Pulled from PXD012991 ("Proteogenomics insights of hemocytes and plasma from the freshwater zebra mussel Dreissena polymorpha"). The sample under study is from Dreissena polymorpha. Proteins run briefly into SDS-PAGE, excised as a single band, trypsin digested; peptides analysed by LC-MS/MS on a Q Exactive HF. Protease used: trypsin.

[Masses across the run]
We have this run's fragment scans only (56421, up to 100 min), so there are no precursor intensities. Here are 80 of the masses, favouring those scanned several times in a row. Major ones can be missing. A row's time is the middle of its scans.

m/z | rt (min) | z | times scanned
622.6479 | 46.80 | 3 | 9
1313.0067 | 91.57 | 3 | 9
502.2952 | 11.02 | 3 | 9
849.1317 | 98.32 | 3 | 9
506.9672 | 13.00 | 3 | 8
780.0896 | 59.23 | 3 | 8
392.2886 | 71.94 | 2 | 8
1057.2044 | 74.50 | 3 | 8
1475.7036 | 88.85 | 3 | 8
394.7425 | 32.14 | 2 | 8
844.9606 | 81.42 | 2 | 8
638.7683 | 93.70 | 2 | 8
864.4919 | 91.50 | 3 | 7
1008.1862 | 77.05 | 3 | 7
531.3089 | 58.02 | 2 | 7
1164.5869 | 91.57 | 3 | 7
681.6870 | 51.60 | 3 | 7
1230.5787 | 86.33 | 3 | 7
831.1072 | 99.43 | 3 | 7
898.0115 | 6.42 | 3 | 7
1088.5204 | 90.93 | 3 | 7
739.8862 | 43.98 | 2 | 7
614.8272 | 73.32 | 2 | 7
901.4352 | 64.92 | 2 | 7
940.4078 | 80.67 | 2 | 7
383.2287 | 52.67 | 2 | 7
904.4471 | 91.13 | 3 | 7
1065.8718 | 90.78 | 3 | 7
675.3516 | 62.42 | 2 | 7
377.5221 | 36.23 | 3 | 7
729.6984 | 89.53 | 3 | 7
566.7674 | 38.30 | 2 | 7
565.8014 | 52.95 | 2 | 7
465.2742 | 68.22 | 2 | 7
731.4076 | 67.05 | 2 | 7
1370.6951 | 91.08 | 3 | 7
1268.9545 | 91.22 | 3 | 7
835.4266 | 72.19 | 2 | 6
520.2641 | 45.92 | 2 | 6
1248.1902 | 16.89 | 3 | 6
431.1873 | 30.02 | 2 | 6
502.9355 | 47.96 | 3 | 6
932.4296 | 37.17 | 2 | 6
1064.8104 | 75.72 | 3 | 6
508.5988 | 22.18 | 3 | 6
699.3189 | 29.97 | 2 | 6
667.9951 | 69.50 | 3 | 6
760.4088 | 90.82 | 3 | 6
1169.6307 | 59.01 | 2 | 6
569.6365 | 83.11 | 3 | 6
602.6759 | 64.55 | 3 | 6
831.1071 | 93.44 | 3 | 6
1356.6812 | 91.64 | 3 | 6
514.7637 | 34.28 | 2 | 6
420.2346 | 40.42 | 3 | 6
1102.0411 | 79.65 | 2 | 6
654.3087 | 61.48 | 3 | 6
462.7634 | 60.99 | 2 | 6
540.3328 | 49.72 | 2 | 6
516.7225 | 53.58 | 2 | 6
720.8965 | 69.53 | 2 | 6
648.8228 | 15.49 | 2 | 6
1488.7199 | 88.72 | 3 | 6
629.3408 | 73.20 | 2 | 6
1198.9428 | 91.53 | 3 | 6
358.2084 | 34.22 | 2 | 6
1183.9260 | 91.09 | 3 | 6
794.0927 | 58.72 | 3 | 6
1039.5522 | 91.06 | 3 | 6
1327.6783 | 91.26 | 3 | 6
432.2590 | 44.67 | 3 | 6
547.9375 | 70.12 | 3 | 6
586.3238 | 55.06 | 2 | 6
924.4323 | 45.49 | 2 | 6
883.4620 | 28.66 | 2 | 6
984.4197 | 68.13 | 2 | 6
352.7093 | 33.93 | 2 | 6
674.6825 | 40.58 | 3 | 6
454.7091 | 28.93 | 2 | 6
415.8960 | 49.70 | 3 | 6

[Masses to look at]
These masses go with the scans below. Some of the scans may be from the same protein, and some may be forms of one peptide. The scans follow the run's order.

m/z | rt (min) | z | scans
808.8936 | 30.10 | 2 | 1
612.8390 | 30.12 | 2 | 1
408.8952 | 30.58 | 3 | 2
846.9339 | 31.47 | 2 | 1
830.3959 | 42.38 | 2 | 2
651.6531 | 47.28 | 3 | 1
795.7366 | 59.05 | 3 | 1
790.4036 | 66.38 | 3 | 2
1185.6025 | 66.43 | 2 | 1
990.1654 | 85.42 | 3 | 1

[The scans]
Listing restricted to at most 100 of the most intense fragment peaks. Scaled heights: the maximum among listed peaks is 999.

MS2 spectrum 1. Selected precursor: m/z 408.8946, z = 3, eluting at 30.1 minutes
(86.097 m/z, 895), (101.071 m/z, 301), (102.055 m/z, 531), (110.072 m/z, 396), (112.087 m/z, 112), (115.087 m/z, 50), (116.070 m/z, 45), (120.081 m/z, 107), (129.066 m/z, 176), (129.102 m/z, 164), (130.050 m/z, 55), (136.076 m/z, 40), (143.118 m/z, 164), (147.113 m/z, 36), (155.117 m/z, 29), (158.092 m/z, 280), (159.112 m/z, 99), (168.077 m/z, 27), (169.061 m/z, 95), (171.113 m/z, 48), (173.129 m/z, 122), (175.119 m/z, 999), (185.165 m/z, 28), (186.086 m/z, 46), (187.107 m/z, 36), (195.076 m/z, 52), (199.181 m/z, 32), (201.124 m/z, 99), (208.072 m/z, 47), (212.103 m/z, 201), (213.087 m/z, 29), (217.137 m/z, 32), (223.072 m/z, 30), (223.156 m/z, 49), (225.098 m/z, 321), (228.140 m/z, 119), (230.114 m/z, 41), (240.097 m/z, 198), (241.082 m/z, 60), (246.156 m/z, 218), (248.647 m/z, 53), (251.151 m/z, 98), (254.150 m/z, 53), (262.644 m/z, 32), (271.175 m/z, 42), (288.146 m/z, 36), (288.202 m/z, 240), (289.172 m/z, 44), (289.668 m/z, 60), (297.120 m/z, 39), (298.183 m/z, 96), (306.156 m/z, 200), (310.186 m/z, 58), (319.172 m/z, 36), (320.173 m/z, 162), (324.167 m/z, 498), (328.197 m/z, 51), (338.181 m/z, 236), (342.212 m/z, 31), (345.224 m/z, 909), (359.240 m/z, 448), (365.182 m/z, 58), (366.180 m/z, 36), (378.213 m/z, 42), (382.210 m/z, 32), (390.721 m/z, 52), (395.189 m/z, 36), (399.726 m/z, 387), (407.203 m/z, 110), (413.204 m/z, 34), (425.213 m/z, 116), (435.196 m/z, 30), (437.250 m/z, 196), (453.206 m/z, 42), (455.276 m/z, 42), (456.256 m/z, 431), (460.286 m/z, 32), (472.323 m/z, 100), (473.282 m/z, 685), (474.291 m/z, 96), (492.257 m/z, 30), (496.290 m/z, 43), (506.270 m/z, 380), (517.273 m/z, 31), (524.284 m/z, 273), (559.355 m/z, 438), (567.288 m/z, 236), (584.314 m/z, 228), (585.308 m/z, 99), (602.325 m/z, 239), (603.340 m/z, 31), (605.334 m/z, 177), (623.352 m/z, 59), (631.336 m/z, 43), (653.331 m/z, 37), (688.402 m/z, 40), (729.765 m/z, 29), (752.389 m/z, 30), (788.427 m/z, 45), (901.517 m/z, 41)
Peptide matches:
1. VSHISVEQGIR - secure
Protein: Galectin (DPMN_130760, A0A9D4H5P5)
Fragment matches:
175.12  y1
345.22  y3
86.10  imm. L/I
473.28  y4
102.06  imm. E
324.17  b3
456.26  y4-NH3
110.07  imm. H
506.27  b5-H2O
225.10  int. SH
101.07  imm. Q
158.09  y1-NH3
524.28  b5
288.20  y2
602.33  y5
338.18  int. SHI
584.31  y5-H2O
306.16  b3-H2O
437.25  b4
605.33  b6-H2O
143.12  int. GI-CO
320.17  int. SHI-H2O
173.13  int. IS-CO
425.21  int. SHIS
112.09  imm. R-NH3
159.11  a2
201.12  int. IS
251.15  int. HI
623.35  b6
328.20  y3-NH3
223.16  int. HI-CO
171.11  int. GI
186.09  int. QG
788.43  y7
496.29  a5
455.28  y4-H2O
271.18  y2-NH3
901.52  y8
187.11  b2
262.64  b5 2+
517.27  b10-NH3 2+
752.39  b7

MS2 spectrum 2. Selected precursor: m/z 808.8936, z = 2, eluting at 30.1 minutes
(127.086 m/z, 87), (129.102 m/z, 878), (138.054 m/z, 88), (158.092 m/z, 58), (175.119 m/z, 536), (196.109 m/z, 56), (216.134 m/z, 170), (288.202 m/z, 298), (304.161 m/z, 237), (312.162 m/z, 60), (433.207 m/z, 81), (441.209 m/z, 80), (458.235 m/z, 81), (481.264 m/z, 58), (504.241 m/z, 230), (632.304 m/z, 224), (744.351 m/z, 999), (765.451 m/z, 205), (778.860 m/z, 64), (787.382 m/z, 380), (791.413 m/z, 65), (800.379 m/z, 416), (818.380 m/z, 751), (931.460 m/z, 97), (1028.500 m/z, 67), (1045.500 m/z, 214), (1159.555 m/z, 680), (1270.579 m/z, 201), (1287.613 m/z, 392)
Peptide matches:
1. NSKQNNIWQAEER - secure
Protein: Galectin (DPMN_130760, A0A9D4H5P5)
Fragment matches:
818.38  y6
1159.56  y9
175.12  y1
800.38  parent-NH3 2+
1287.61  y10
304.16  y2
504.24  y4
632.30  y5
1045.50  y8
1270.58  y10-NH3
216.13  int. SK
931.46  y7
433.21  y3
458.24  b4
441.21  b4-NH3
1028.50  y8-NH3
312.16  b3-H2O
158.09  y1-NH3

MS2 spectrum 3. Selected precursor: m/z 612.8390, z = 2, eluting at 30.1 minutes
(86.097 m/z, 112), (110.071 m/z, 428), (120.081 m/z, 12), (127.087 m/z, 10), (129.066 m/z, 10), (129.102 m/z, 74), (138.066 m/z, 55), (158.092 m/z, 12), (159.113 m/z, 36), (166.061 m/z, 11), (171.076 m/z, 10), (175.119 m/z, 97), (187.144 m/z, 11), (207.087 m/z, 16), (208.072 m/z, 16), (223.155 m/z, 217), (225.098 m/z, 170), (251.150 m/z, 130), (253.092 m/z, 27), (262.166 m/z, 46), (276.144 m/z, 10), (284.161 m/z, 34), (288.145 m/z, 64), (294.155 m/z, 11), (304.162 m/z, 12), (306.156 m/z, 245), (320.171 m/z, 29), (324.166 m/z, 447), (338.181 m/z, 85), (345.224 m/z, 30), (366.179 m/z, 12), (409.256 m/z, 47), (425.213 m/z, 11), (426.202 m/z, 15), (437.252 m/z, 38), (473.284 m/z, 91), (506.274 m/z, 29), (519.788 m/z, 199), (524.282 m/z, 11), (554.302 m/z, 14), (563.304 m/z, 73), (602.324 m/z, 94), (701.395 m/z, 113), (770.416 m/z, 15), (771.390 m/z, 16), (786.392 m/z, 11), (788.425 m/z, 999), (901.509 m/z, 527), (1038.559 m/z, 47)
The same neutral mass as scan 1, at another charge and at about the same time. The peaks in common include scan 1's b4, b5, y1, y3, y4, y5, y7 and y8.
Peptide matches:
1. VSHISVEQGIR - secure
Protein: Galectin (DPMN_130760, A0A9D4H5P5)
Fragment matches:
788.43  y7
901.51  y8
324.17  b3
110.07  imm. H
306.16  b3-H2O
223.16  int. HI-CO
519.79  y9 2+
225.10  int. SH
251.15  int. HI
701.40  y6
86.10  imm. L/I
175.12  y1
602.32  y5
473.28  y4
338.18  int. SHI
563.30  y10 2+
1038.56  y9
409.26  a4
437.25  b4
159.11  a2
345.22  y3
506.27  b5-H2O
320.17  int. SHI-H2O
207.09  int. SH-H2O
770.42  y7-H2O
554.30  y10-H2O 2+
158.09  y1-NH3
425.21  int. SHIS
524.28  b5

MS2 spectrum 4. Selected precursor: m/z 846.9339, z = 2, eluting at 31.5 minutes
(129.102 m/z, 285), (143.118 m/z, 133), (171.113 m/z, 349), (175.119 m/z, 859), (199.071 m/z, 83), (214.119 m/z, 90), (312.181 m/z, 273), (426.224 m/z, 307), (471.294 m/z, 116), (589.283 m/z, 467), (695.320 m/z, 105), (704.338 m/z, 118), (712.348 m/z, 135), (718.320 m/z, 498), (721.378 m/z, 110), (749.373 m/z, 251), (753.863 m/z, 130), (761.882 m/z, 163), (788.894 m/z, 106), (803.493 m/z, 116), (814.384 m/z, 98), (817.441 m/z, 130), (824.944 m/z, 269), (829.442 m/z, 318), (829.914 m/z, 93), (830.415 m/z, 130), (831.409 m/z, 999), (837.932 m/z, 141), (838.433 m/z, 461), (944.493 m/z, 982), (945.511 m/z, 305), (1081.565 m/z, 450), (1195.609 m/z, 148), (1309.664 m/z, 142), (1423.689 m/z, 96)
Peptide matches:
1. VAVNNNHLLEYNHR - secure
Protein: Galectin (DPMN_130760, A0A9D4H5P5)
Fragment matches:
831.41  y6
944.49  y7
175.12  y1
718.32  y5
589.28  y4
838.43  parent-NH3 2+
1081.57  y8
171.11  b2
426.22  y3
312.18  y2
749.37  b7
761.88  y12 2+
1195.61  y9
1309.66  y10
837.93  parent-H2O 2+
712.35  y11 2+
143.12  a2
721.38  a7
788.89  y13-NH3 2+
814.38  y6-NH3
1423.69  y11
214.12  int. VN

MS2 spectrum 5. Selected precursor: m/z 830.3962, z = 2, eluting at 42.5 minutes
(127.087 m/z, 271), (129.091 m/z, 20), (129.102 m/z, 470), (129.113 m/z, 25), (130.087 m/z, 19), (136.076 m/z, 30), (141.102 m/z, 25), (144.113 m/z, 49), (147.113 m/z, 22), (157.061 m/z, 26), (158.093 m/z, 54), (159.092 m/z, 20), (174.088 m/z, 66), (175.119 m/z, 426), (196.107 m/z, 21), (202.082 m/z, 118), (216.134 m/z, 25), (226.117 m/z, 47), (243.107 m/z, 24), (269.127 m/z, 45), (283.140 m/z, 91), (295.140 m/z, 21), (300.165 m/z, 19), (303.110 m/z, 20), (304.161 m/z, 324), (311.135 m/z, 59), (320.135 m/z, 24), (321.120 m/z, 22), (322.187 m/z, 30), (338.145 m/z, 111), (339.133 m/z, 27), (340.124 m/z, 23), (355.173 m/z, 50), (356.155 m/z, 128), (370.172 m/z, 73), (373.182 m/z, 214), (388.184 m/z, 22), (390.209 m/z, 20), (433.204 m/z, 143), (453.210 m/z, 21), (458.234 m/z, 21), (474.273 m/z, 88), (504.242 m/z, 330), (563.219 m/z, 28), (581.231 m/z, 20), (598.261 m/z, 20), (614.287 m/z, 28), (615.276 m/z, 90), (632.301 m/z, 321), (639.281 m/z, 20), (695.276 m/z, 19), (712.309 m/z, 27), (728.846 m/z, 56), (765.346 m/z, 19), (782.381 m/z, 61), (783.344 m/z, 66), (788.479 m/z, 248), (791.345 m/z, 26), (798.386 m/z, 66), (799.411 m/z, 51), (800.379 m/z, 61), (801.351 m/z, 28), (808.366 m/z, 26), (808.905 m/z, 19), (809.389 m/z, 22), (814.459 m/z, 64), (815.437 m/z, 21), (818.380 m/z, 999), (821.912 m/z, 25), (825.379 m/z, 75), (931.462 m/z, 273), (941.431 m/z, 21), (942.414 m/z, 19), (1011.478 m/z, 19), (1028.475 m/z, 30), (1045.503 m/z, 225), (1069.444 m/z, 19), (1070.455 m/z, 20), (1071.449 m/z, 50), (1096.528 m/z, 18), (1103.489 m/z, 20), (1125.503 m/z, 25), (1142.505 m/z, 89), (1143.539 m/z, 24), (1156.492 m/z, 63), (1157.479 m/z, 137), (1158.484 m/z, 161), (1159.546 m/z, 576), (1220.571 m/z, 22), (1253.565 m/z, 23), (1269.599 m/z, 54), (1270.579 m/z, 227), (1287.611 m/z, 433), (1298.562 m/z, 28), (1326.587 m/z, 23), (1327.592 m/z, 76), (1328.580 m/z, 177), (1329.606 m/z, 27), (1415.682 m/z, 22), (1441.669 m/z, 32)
Compared with scan 2, this peptide measures about 43.01 Da heavier. The peaks in common include that scan's y3, y4, y5, y6, y7, y8, y9 and y10.
Peptide matches:
1. NSK[+43.0058]QNNIWQAEER - probable
Protein: Galectin (DPMN_130760, A0A9D4H5P5)
Fragment matches:
818.38  y6
1159.55  y9
1287.61  y10
175.12  y1
504.24  y4
304.16  y2
632.30  y5
931.46  y7
1270.58  y10-NH3
1045.50  y8
373.18  b3
433.20  y3
356.16  b3-NH3
202.08  b2
615.28  b5
825.38  b7-NH3
174.09  a2
158.09  y1-NH3
1269.60  y10-H2O
355.17  b3-H2O
1441.67  y11-NH3
801.35  y6-NH3
614.29  b10 2+
712.31  b6-NH3
129.11  imm. R
243.11  int. QN
598.26  b5-NH3
159.09  imm. W
300.17  int. K[+43.0058]Q

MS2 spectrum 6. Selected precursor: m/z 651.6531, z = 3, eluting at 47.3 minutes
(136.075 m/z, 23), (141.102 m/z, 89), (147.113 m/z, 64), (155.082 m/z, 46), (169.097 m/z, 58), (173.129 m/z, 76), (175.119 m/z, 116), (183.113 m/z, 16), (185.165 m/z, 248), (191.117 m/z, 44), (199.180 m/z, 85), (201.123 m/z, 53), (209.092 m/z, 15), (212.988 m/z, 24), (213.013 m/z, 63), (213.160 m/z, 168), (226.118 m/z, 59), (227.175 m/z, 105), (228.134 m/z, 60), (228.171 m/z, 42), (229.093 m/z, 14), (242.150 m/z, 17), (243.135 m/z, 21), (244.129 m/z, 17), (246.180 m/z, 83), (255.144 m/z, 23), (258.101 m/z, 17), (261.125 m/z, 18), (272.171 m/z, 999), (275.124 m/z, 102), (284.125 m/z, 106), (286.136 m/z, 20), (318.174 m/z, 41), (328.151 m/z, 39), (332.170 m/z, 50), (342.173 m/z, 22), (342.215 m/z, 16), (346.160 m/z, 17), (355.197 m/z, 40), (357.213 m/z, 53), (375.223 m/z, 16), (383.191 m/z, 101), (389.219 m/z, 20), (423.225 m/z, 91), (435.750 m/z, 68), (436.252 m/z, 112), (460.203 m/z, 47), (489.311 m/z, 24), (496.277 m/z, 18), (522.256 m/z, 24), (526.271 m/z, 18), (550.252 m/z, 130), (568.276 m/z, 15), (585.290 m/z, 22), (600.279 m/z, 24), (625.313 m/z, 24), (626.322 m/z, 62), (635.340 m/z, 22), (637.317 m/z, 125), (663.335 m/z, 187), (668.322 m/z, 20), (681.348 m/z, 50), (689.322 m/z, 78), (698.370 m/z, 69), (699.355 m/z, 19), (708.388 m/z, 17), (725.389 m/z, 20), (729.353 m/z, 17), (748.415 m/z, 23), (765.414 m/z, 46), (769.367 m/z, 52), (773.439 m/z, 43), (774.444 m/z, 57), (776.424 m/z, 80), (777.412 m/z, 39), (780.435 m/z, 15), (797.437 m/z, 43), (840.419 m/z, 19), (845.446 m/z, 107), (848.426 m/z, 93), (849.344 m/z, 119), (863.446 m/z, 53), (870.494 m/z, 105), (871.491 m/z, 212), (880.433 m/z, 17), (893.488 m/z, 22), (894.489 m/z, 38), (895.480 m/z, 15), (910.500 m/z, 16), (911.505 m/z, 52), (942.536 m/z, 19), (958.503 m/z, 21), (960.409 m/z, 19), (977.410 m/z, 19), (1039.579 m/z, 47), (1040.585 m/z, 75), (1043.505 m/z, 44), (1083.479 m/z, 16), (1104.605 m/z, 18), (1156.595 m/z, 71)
Peptide matches:
1. HHAGFLISLQC[+57.0215]GGSTDPR - secure
Protein: Galectin (DPMN_130760, A0A9D4H5P5)
Fragment matches:
272.17  y2
663.34  b6
550.25  b5
849.34  y8
175.12  y1
845.45  b8-H2O
275.12  b2
423.23  b8-H2O 2+
776.42  b7
689.32  y7
863.45  b8
332.17  b6 2+
328.15  b3-H2O
522.26  a5
255.14  y2-NH3
635.34  a6
389.22  int. AGFL
977.41  y9
1104.61  b10
346.16  b3
Further peaks fit a co-eluting peptide: DKLNNLVLYDKPTYEK, 3+, precursor 651.68. Ions: y1 147.11, b2 244.13, b3 357.21, y5 637.32, y6 765.41, y8 1043.51

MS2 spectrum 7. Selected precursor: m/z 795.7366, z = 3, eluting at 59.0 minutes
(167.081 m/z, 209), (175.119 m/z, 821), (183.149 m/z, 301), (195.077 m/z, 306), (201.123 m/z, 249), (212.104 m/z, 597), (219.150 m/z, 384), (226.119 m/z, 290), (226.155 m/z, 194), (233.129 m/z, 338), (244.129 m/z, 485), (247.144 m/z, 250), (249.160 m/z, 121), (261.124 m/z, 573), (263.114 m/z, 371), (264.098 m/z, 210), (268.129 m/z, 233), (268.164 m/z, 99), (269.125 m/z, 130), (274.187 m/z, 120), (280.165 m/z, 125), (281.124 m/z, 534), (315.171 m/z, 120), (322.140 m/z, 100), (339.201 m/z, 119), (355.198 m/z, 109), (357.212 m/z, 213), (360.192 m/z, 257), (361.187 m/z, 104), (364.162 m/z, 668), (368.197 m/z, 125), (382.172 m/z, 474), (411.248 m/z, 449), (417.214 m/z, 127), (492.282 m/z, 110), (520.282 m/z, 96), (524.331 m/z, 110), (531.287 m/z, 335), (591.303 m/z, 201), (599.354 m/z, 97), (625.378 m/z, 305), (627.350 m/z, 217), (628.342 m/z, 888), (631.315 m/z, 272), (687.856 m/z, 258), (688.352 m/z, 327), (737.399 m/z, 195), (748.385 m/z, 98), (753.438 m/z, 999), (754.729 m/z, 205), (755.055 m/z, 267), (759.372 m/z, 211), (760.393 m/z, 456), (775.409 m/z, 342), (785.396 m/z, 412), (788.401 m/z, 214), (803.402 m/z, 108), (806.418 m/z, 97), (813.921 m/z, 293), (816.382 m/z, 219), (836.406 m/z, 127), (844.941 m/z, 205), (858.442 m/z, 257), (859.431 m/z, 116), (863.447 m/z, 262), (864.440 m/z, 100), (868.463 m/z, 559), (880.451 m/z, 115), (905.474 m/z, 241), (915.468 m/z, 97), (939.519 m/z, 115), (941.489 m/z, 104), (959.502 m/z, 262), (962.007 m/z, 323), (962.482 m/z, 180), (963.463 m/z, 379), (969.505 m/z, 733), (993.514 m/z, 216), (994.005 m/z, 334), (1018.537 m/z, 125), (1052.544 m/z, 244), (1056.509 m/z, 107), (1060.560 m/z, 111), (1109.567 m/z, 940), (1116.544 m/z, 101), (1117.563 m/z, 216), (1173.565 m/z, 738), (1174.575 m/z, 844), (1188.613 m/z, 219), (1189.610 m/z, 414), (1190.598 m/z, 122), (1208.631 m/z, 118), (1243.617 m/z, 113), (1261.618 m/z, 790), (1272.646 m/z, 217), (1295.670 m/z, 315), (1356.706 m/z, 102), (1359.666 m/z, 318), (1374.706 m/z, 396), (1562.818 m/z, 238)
Peptide matches:
1. NPSTPYVGPISVGM[+15.9949]TDGATIHVR - secure
Protein: Galectin (DPMN_130760, A0A9D4H5P5)
Fragment matches:
753.44  y7
1109.57  y11-CH4SO
1174.58  y11 13C
175.12  y1
1173.57  y11
969.51  y9
212.10  b2
868.46  y8
281.12  b3-H2O
244.13  int. SVG
382.17  b4-H2O
411.25  y3
785.40  y15 2+
1359.67  y13
1295.67  y13-CH4SO
195.08  b2-NH3
625.38  y5
813.92  y16 2+
226.12  int. SVG-H2O
863.45  y17 2+
360.19  int. PYV
1052.54  y10-CH4SO
816.38  b8
627.35  int. PYVGPI
1272.65  y12
993.51  y19 2+
357.21  int. ISVG
759.37  b7
417.21  int. PYVG
274.19  y2
1208.63  y12-CH4SO
524.33  y4
355.20  int. GPIS
1056.51  b21 2+
1116.54  y10
268.16  int. GPI

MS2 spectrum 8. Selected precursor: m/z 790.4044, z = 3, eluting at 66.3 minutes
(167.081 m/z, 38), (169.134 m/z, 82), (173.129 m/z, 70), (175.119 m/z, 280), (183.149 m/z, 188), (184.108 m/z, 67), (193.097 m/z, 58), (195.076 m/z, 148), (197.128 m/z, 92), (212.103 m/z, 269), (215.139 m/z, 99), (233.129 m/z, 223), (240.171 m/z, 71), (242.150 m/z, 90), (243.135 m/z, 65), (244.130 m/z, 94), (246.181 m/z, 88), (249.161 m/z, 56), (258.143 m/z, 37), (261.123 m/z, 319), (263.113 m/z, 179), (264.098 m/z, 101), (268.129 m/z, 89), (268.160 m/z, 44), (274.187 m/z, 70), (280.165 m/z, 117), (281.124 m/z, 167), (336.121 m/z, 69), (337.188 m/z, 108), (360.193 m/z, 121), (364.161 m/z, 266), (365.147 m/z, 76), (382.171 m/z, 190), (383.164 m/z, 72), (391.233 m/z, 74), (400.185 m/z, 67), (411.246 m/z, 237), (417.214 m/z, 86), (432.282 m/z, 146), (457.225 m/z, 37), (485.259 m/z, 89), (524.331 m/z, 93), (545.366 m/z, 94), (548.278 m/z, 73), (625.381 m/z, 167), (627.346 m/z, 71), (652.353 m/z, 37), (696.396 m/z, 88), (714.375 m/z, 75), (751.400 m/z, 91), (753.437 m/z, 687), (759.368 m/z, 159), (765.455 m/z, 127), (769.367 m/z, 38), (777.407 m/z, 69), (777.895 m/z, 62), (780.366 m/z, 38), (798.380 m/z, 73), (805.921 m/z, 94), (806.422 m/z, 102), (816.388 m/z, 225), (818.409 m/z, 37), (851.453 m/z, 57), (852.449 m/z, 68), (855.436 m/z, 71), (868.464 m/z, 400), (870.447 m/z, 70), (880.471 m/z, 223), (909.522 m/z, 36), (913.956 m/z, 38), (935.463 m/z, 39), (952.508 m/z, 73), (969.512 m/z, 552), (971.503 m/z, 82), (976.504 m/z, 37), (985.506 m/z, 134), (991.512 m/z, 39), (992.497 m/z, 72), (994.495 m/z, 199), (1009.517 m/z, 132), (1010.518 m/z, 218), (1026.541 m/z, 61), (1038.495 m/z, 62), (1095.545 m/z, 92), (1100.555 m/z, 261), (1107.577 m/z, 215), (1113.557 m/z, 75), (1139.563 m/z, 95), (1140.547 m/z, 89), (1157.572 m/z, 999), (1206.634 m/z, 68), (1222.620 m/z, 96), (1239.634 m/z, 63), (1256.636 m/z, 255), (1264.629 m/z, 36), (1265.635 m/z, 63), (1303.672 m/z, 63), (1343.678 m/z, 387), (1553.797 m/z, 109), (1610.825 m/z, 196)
Against scan 7, the neutral mass is about 16.00 Da lighter. Recurring here: that scan's y1, y2, y3, y4, y5, y7, y8 and y9. Moved by the same mass, divided by the ion's charge: that scan's y10 to 1100.56, y11 to 1157.57, y12 to 1256.64, y13 to 1343.68, y15 2+ to 777.41.
Peptide matches:
1. NPSTPYVGPISVGMTDGATIHVR - secure
Protein: Galectin (DPMN_130760, A0A9D4H5P5)
Fragment matches:
1157.57  y11
753.44  y7
969.51  y9
868.46  y8
1343.68  y13
261.12  int. PY
175.12  y1
212.10  b2
1100.56  y10
1256.64  y12
411.25  y3
816.39  b8
233.13  int. PY-CO
1610.83  y16
382.17  b4-H2O
281.12  b3-H2O
625.38  y5
759.37  b7
195.08  b2-NH3
985.51  y19 2+
360.19  int. PYV
1553.80  y15
806.42  y16 2+ 13C
215.14  int. TI
1139.56  y11-H2O
805.92  y16 2+
244.13  int. SVG
524.33  y4
197.13  int. TI-H2O
1095.55  b11-H2O
485.26  y9 2+
1140.55  y11-NH3
417.21  int. PYVG
1113.56  b11
798.38  b8-H2O
627.35  int. PYVGPI
274.19  y2
777.41  y15 2+
184.11  a2
400.19  b4
976.50  y19-H2O 2+

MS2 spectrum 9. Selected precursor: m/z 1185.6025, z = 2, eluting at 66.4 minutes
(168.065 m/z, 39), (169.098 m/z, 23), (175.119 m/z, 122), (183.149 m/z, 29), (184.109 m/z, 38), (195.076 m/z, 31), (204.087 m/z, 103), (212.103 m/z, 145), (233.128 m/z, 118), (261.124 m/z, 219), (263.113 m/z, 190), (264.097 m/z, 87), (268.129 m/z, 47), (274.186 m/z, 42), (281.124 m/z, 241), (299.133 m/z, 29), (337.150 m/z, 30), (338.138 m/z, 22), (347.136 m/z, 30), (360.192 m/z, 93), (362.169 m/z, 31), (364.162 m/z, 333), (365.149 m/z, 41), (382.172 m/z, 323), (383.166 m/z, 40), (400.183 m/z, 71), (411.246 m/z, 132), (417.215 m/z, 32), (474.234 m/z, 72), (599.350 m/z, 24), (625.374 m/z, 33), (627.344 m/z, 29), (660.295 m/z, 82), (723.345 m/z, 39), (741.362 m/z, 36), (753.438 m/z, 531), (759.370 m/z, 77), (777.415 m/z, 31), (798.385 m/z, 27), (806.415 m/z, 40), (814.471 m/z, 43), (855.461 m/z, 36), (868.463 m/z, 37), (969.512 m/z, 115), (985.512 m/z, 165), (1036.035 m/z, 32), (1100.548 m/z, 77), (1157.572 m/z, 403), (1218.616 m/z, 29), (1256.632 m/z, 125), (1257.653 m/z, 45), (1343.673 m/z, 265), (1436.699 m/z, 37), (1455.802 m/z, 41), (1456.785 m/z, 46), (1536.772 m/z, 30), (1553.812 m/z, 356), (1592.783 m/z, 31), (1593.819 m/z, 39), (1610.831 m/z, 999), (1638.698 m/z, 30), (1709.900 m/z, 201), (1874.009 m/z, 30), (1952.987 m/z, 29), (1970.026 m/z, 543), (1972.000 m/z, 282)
Peptide matches:
1. NPSTPYVGPISVGMTDGATIHVR selected as M+1 - secure
Protein: Galectin (DPMN_130760, A0A9D4H5P5)
Fragment matches:
1610.83  y16
1970.03  y19
753.44  y7
1157.57  y11
1553.81  y15
382.17  b4-H2O
1343.67  y13
281.12  b3-H2O
261.12  int. PY
1709.90  y17
985.51  y19 2+
212.10  b2
411.25  y3
1256.63  y12
175.12  y1
233.13  int. PY-CO
969.51  y9
360.19  int. PYV
660.30  b6
759.37  b7
1100.55  y10
400.18  b4
274.19  y2
1593.82  y16-NH3
184.11  a2
868.46  y8
855.46  y17 2+
741.36  b7-H2O
625.37  y5
1036.04  y20 2+
417.22  int. PYVG
195.08  b2-NH3
362.17  int. TPY
777.42  y15 2+
1536.77  y15-NH3
1952.99  y19-NH3
299.13  b3
798.39  b8-H2O

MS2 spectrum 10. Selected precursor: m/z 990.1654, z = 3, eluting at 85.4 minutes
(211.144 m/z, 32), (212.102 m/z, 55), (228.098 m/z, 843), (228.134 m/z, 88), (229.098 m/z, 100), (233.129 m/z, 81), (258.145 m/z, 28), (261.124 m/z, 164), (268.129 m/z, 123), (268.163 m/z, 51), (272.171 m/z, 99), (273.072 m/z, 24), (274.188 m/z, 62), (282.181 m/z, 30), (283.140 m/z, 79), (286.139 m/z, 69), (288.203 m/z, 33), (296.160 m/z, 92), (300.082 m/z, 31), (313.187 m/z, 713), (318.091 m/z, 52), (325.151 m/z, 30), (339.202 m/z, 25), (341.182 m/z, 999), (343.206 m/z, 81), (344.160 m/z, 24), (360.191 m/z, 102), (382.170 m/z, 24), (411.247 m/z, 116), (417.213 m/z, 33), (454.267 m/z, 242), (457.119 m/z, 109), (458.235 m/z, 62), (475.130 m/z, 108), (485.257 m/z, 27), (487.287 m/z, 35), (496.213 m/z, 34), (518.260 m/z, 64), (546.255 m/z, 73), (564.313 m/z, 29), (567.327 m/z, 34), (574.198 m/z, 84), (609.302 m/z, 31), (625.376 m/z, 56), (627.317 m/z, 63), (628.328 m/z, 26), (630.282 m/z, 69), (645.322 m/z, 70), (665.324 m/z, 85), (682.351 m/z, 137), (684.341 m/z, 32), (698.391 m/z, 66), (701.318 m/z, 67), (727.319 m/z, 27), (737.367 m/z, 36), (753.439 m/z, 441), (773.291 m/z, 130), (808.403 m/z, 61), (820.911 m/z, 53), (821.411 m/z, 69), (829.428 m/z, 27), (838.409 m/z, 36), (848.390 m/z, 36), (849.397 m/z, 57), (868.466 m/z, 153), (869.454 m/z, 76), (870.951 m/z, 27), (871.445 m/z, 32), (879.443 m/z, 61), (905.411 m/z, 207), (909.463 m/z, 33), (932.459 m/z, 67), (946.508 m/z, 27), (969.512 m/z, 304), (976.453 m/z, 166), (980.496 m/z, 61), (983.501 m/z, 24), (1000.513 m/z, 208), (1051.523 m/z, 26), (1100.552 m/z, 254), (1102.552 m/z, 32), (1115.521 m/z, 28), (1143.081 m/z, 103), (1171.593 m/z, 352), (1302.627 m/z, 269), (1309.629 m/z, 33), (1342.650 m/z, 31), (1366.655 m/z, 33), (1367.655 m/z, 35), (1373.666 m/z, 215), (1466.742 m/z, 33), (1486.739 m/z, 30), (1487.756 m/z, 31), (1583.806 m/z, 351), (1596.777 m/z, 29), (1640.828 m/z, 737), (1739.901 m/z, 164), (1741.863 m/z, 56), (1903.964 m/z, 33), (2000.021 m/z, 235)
Relative to scan 7, the neutral mass is about 583.29 Da heavier. Recurring here: scan 7's y2, y3, y5, y7, y8 and y9. Shifted by that mass: scan 7's b7 to 1342.65 (b12 here).
Peptide matches:
1. [+42.0106]-ANTVRNPSTPYVGPISVGM[+15.9949]TDGATIHVR - probable
Protein: Galectin (DPMN_130760, A0A9D4H5P5)
Fragment matches:
228.10  b2
313.19  y5 2+
753.44  y7
969.51  y9
454.27  int. PISVG
2000.02  b19
1000.51  b19 2+
868.47  y8
268.13  int. PST-H2O
411.25  y3
360.19  int. PYV
546.26  int. PSTPY
645.32  int. PSTPYV
286.14  int. PST
274.19  y2
625.38  y5
417.21  int. PYVG
1342.65  b12
485.26  y9 2+
983.50  b9

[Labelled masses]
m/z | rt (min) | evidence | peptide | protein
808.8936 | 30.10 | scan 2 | NSKQNNIWQAEER | Galectin (A0A9D4H5P5)
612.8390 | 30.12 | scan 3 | VSHISVEQGIR | Galectin (A0A9D4H5P5)
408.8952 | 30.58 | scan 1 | VSHISVEQGIR | Galectin (A0A9D4H5P5)
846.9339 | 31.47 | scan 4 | VAVNNNHLLEYNHR | Galectin (A0A9D4H5P5)
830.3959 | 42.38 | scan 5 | NSK[+43.0058]QNNIWQAEER | Galectin (A0A9D4H5P5)
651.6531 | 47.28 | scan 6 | HHAGFLISLQC[+57.0215]GGSTDPR | Galectin (A0A9D4H5P5)
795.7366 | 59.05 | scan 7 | NPSTPYVGPISVGM[+15.9949]TDGATIHVR | Galectin (A0A9D4H5P5)
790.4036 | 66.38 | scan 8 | NPSTPYVGPISVGMTDGATIHVR | Galectin (A0A9D4H5P5)
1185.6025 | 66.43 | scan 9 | NPSTPYVGPISVGMTDGATIHVR selected as M+1 | Galectin (A0A9D4H5P5)
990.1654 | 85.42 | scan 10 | [+42.0106]-ANTVRNPSTPYVGPISVGM[+15.9949]TDGATIHVR | Galectin (A0A9D4H5P5)

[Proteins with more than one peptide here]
- Scans 1, 2, 3, 4, 5, 6, 7, 8, 9 and 10: 6 peptides of Galectin (DPMN_130760, A0A9D4H5P5). These scans cover residues 2-29, 35-52, 127-137, 232-244 and 270-283 of its 307 residues.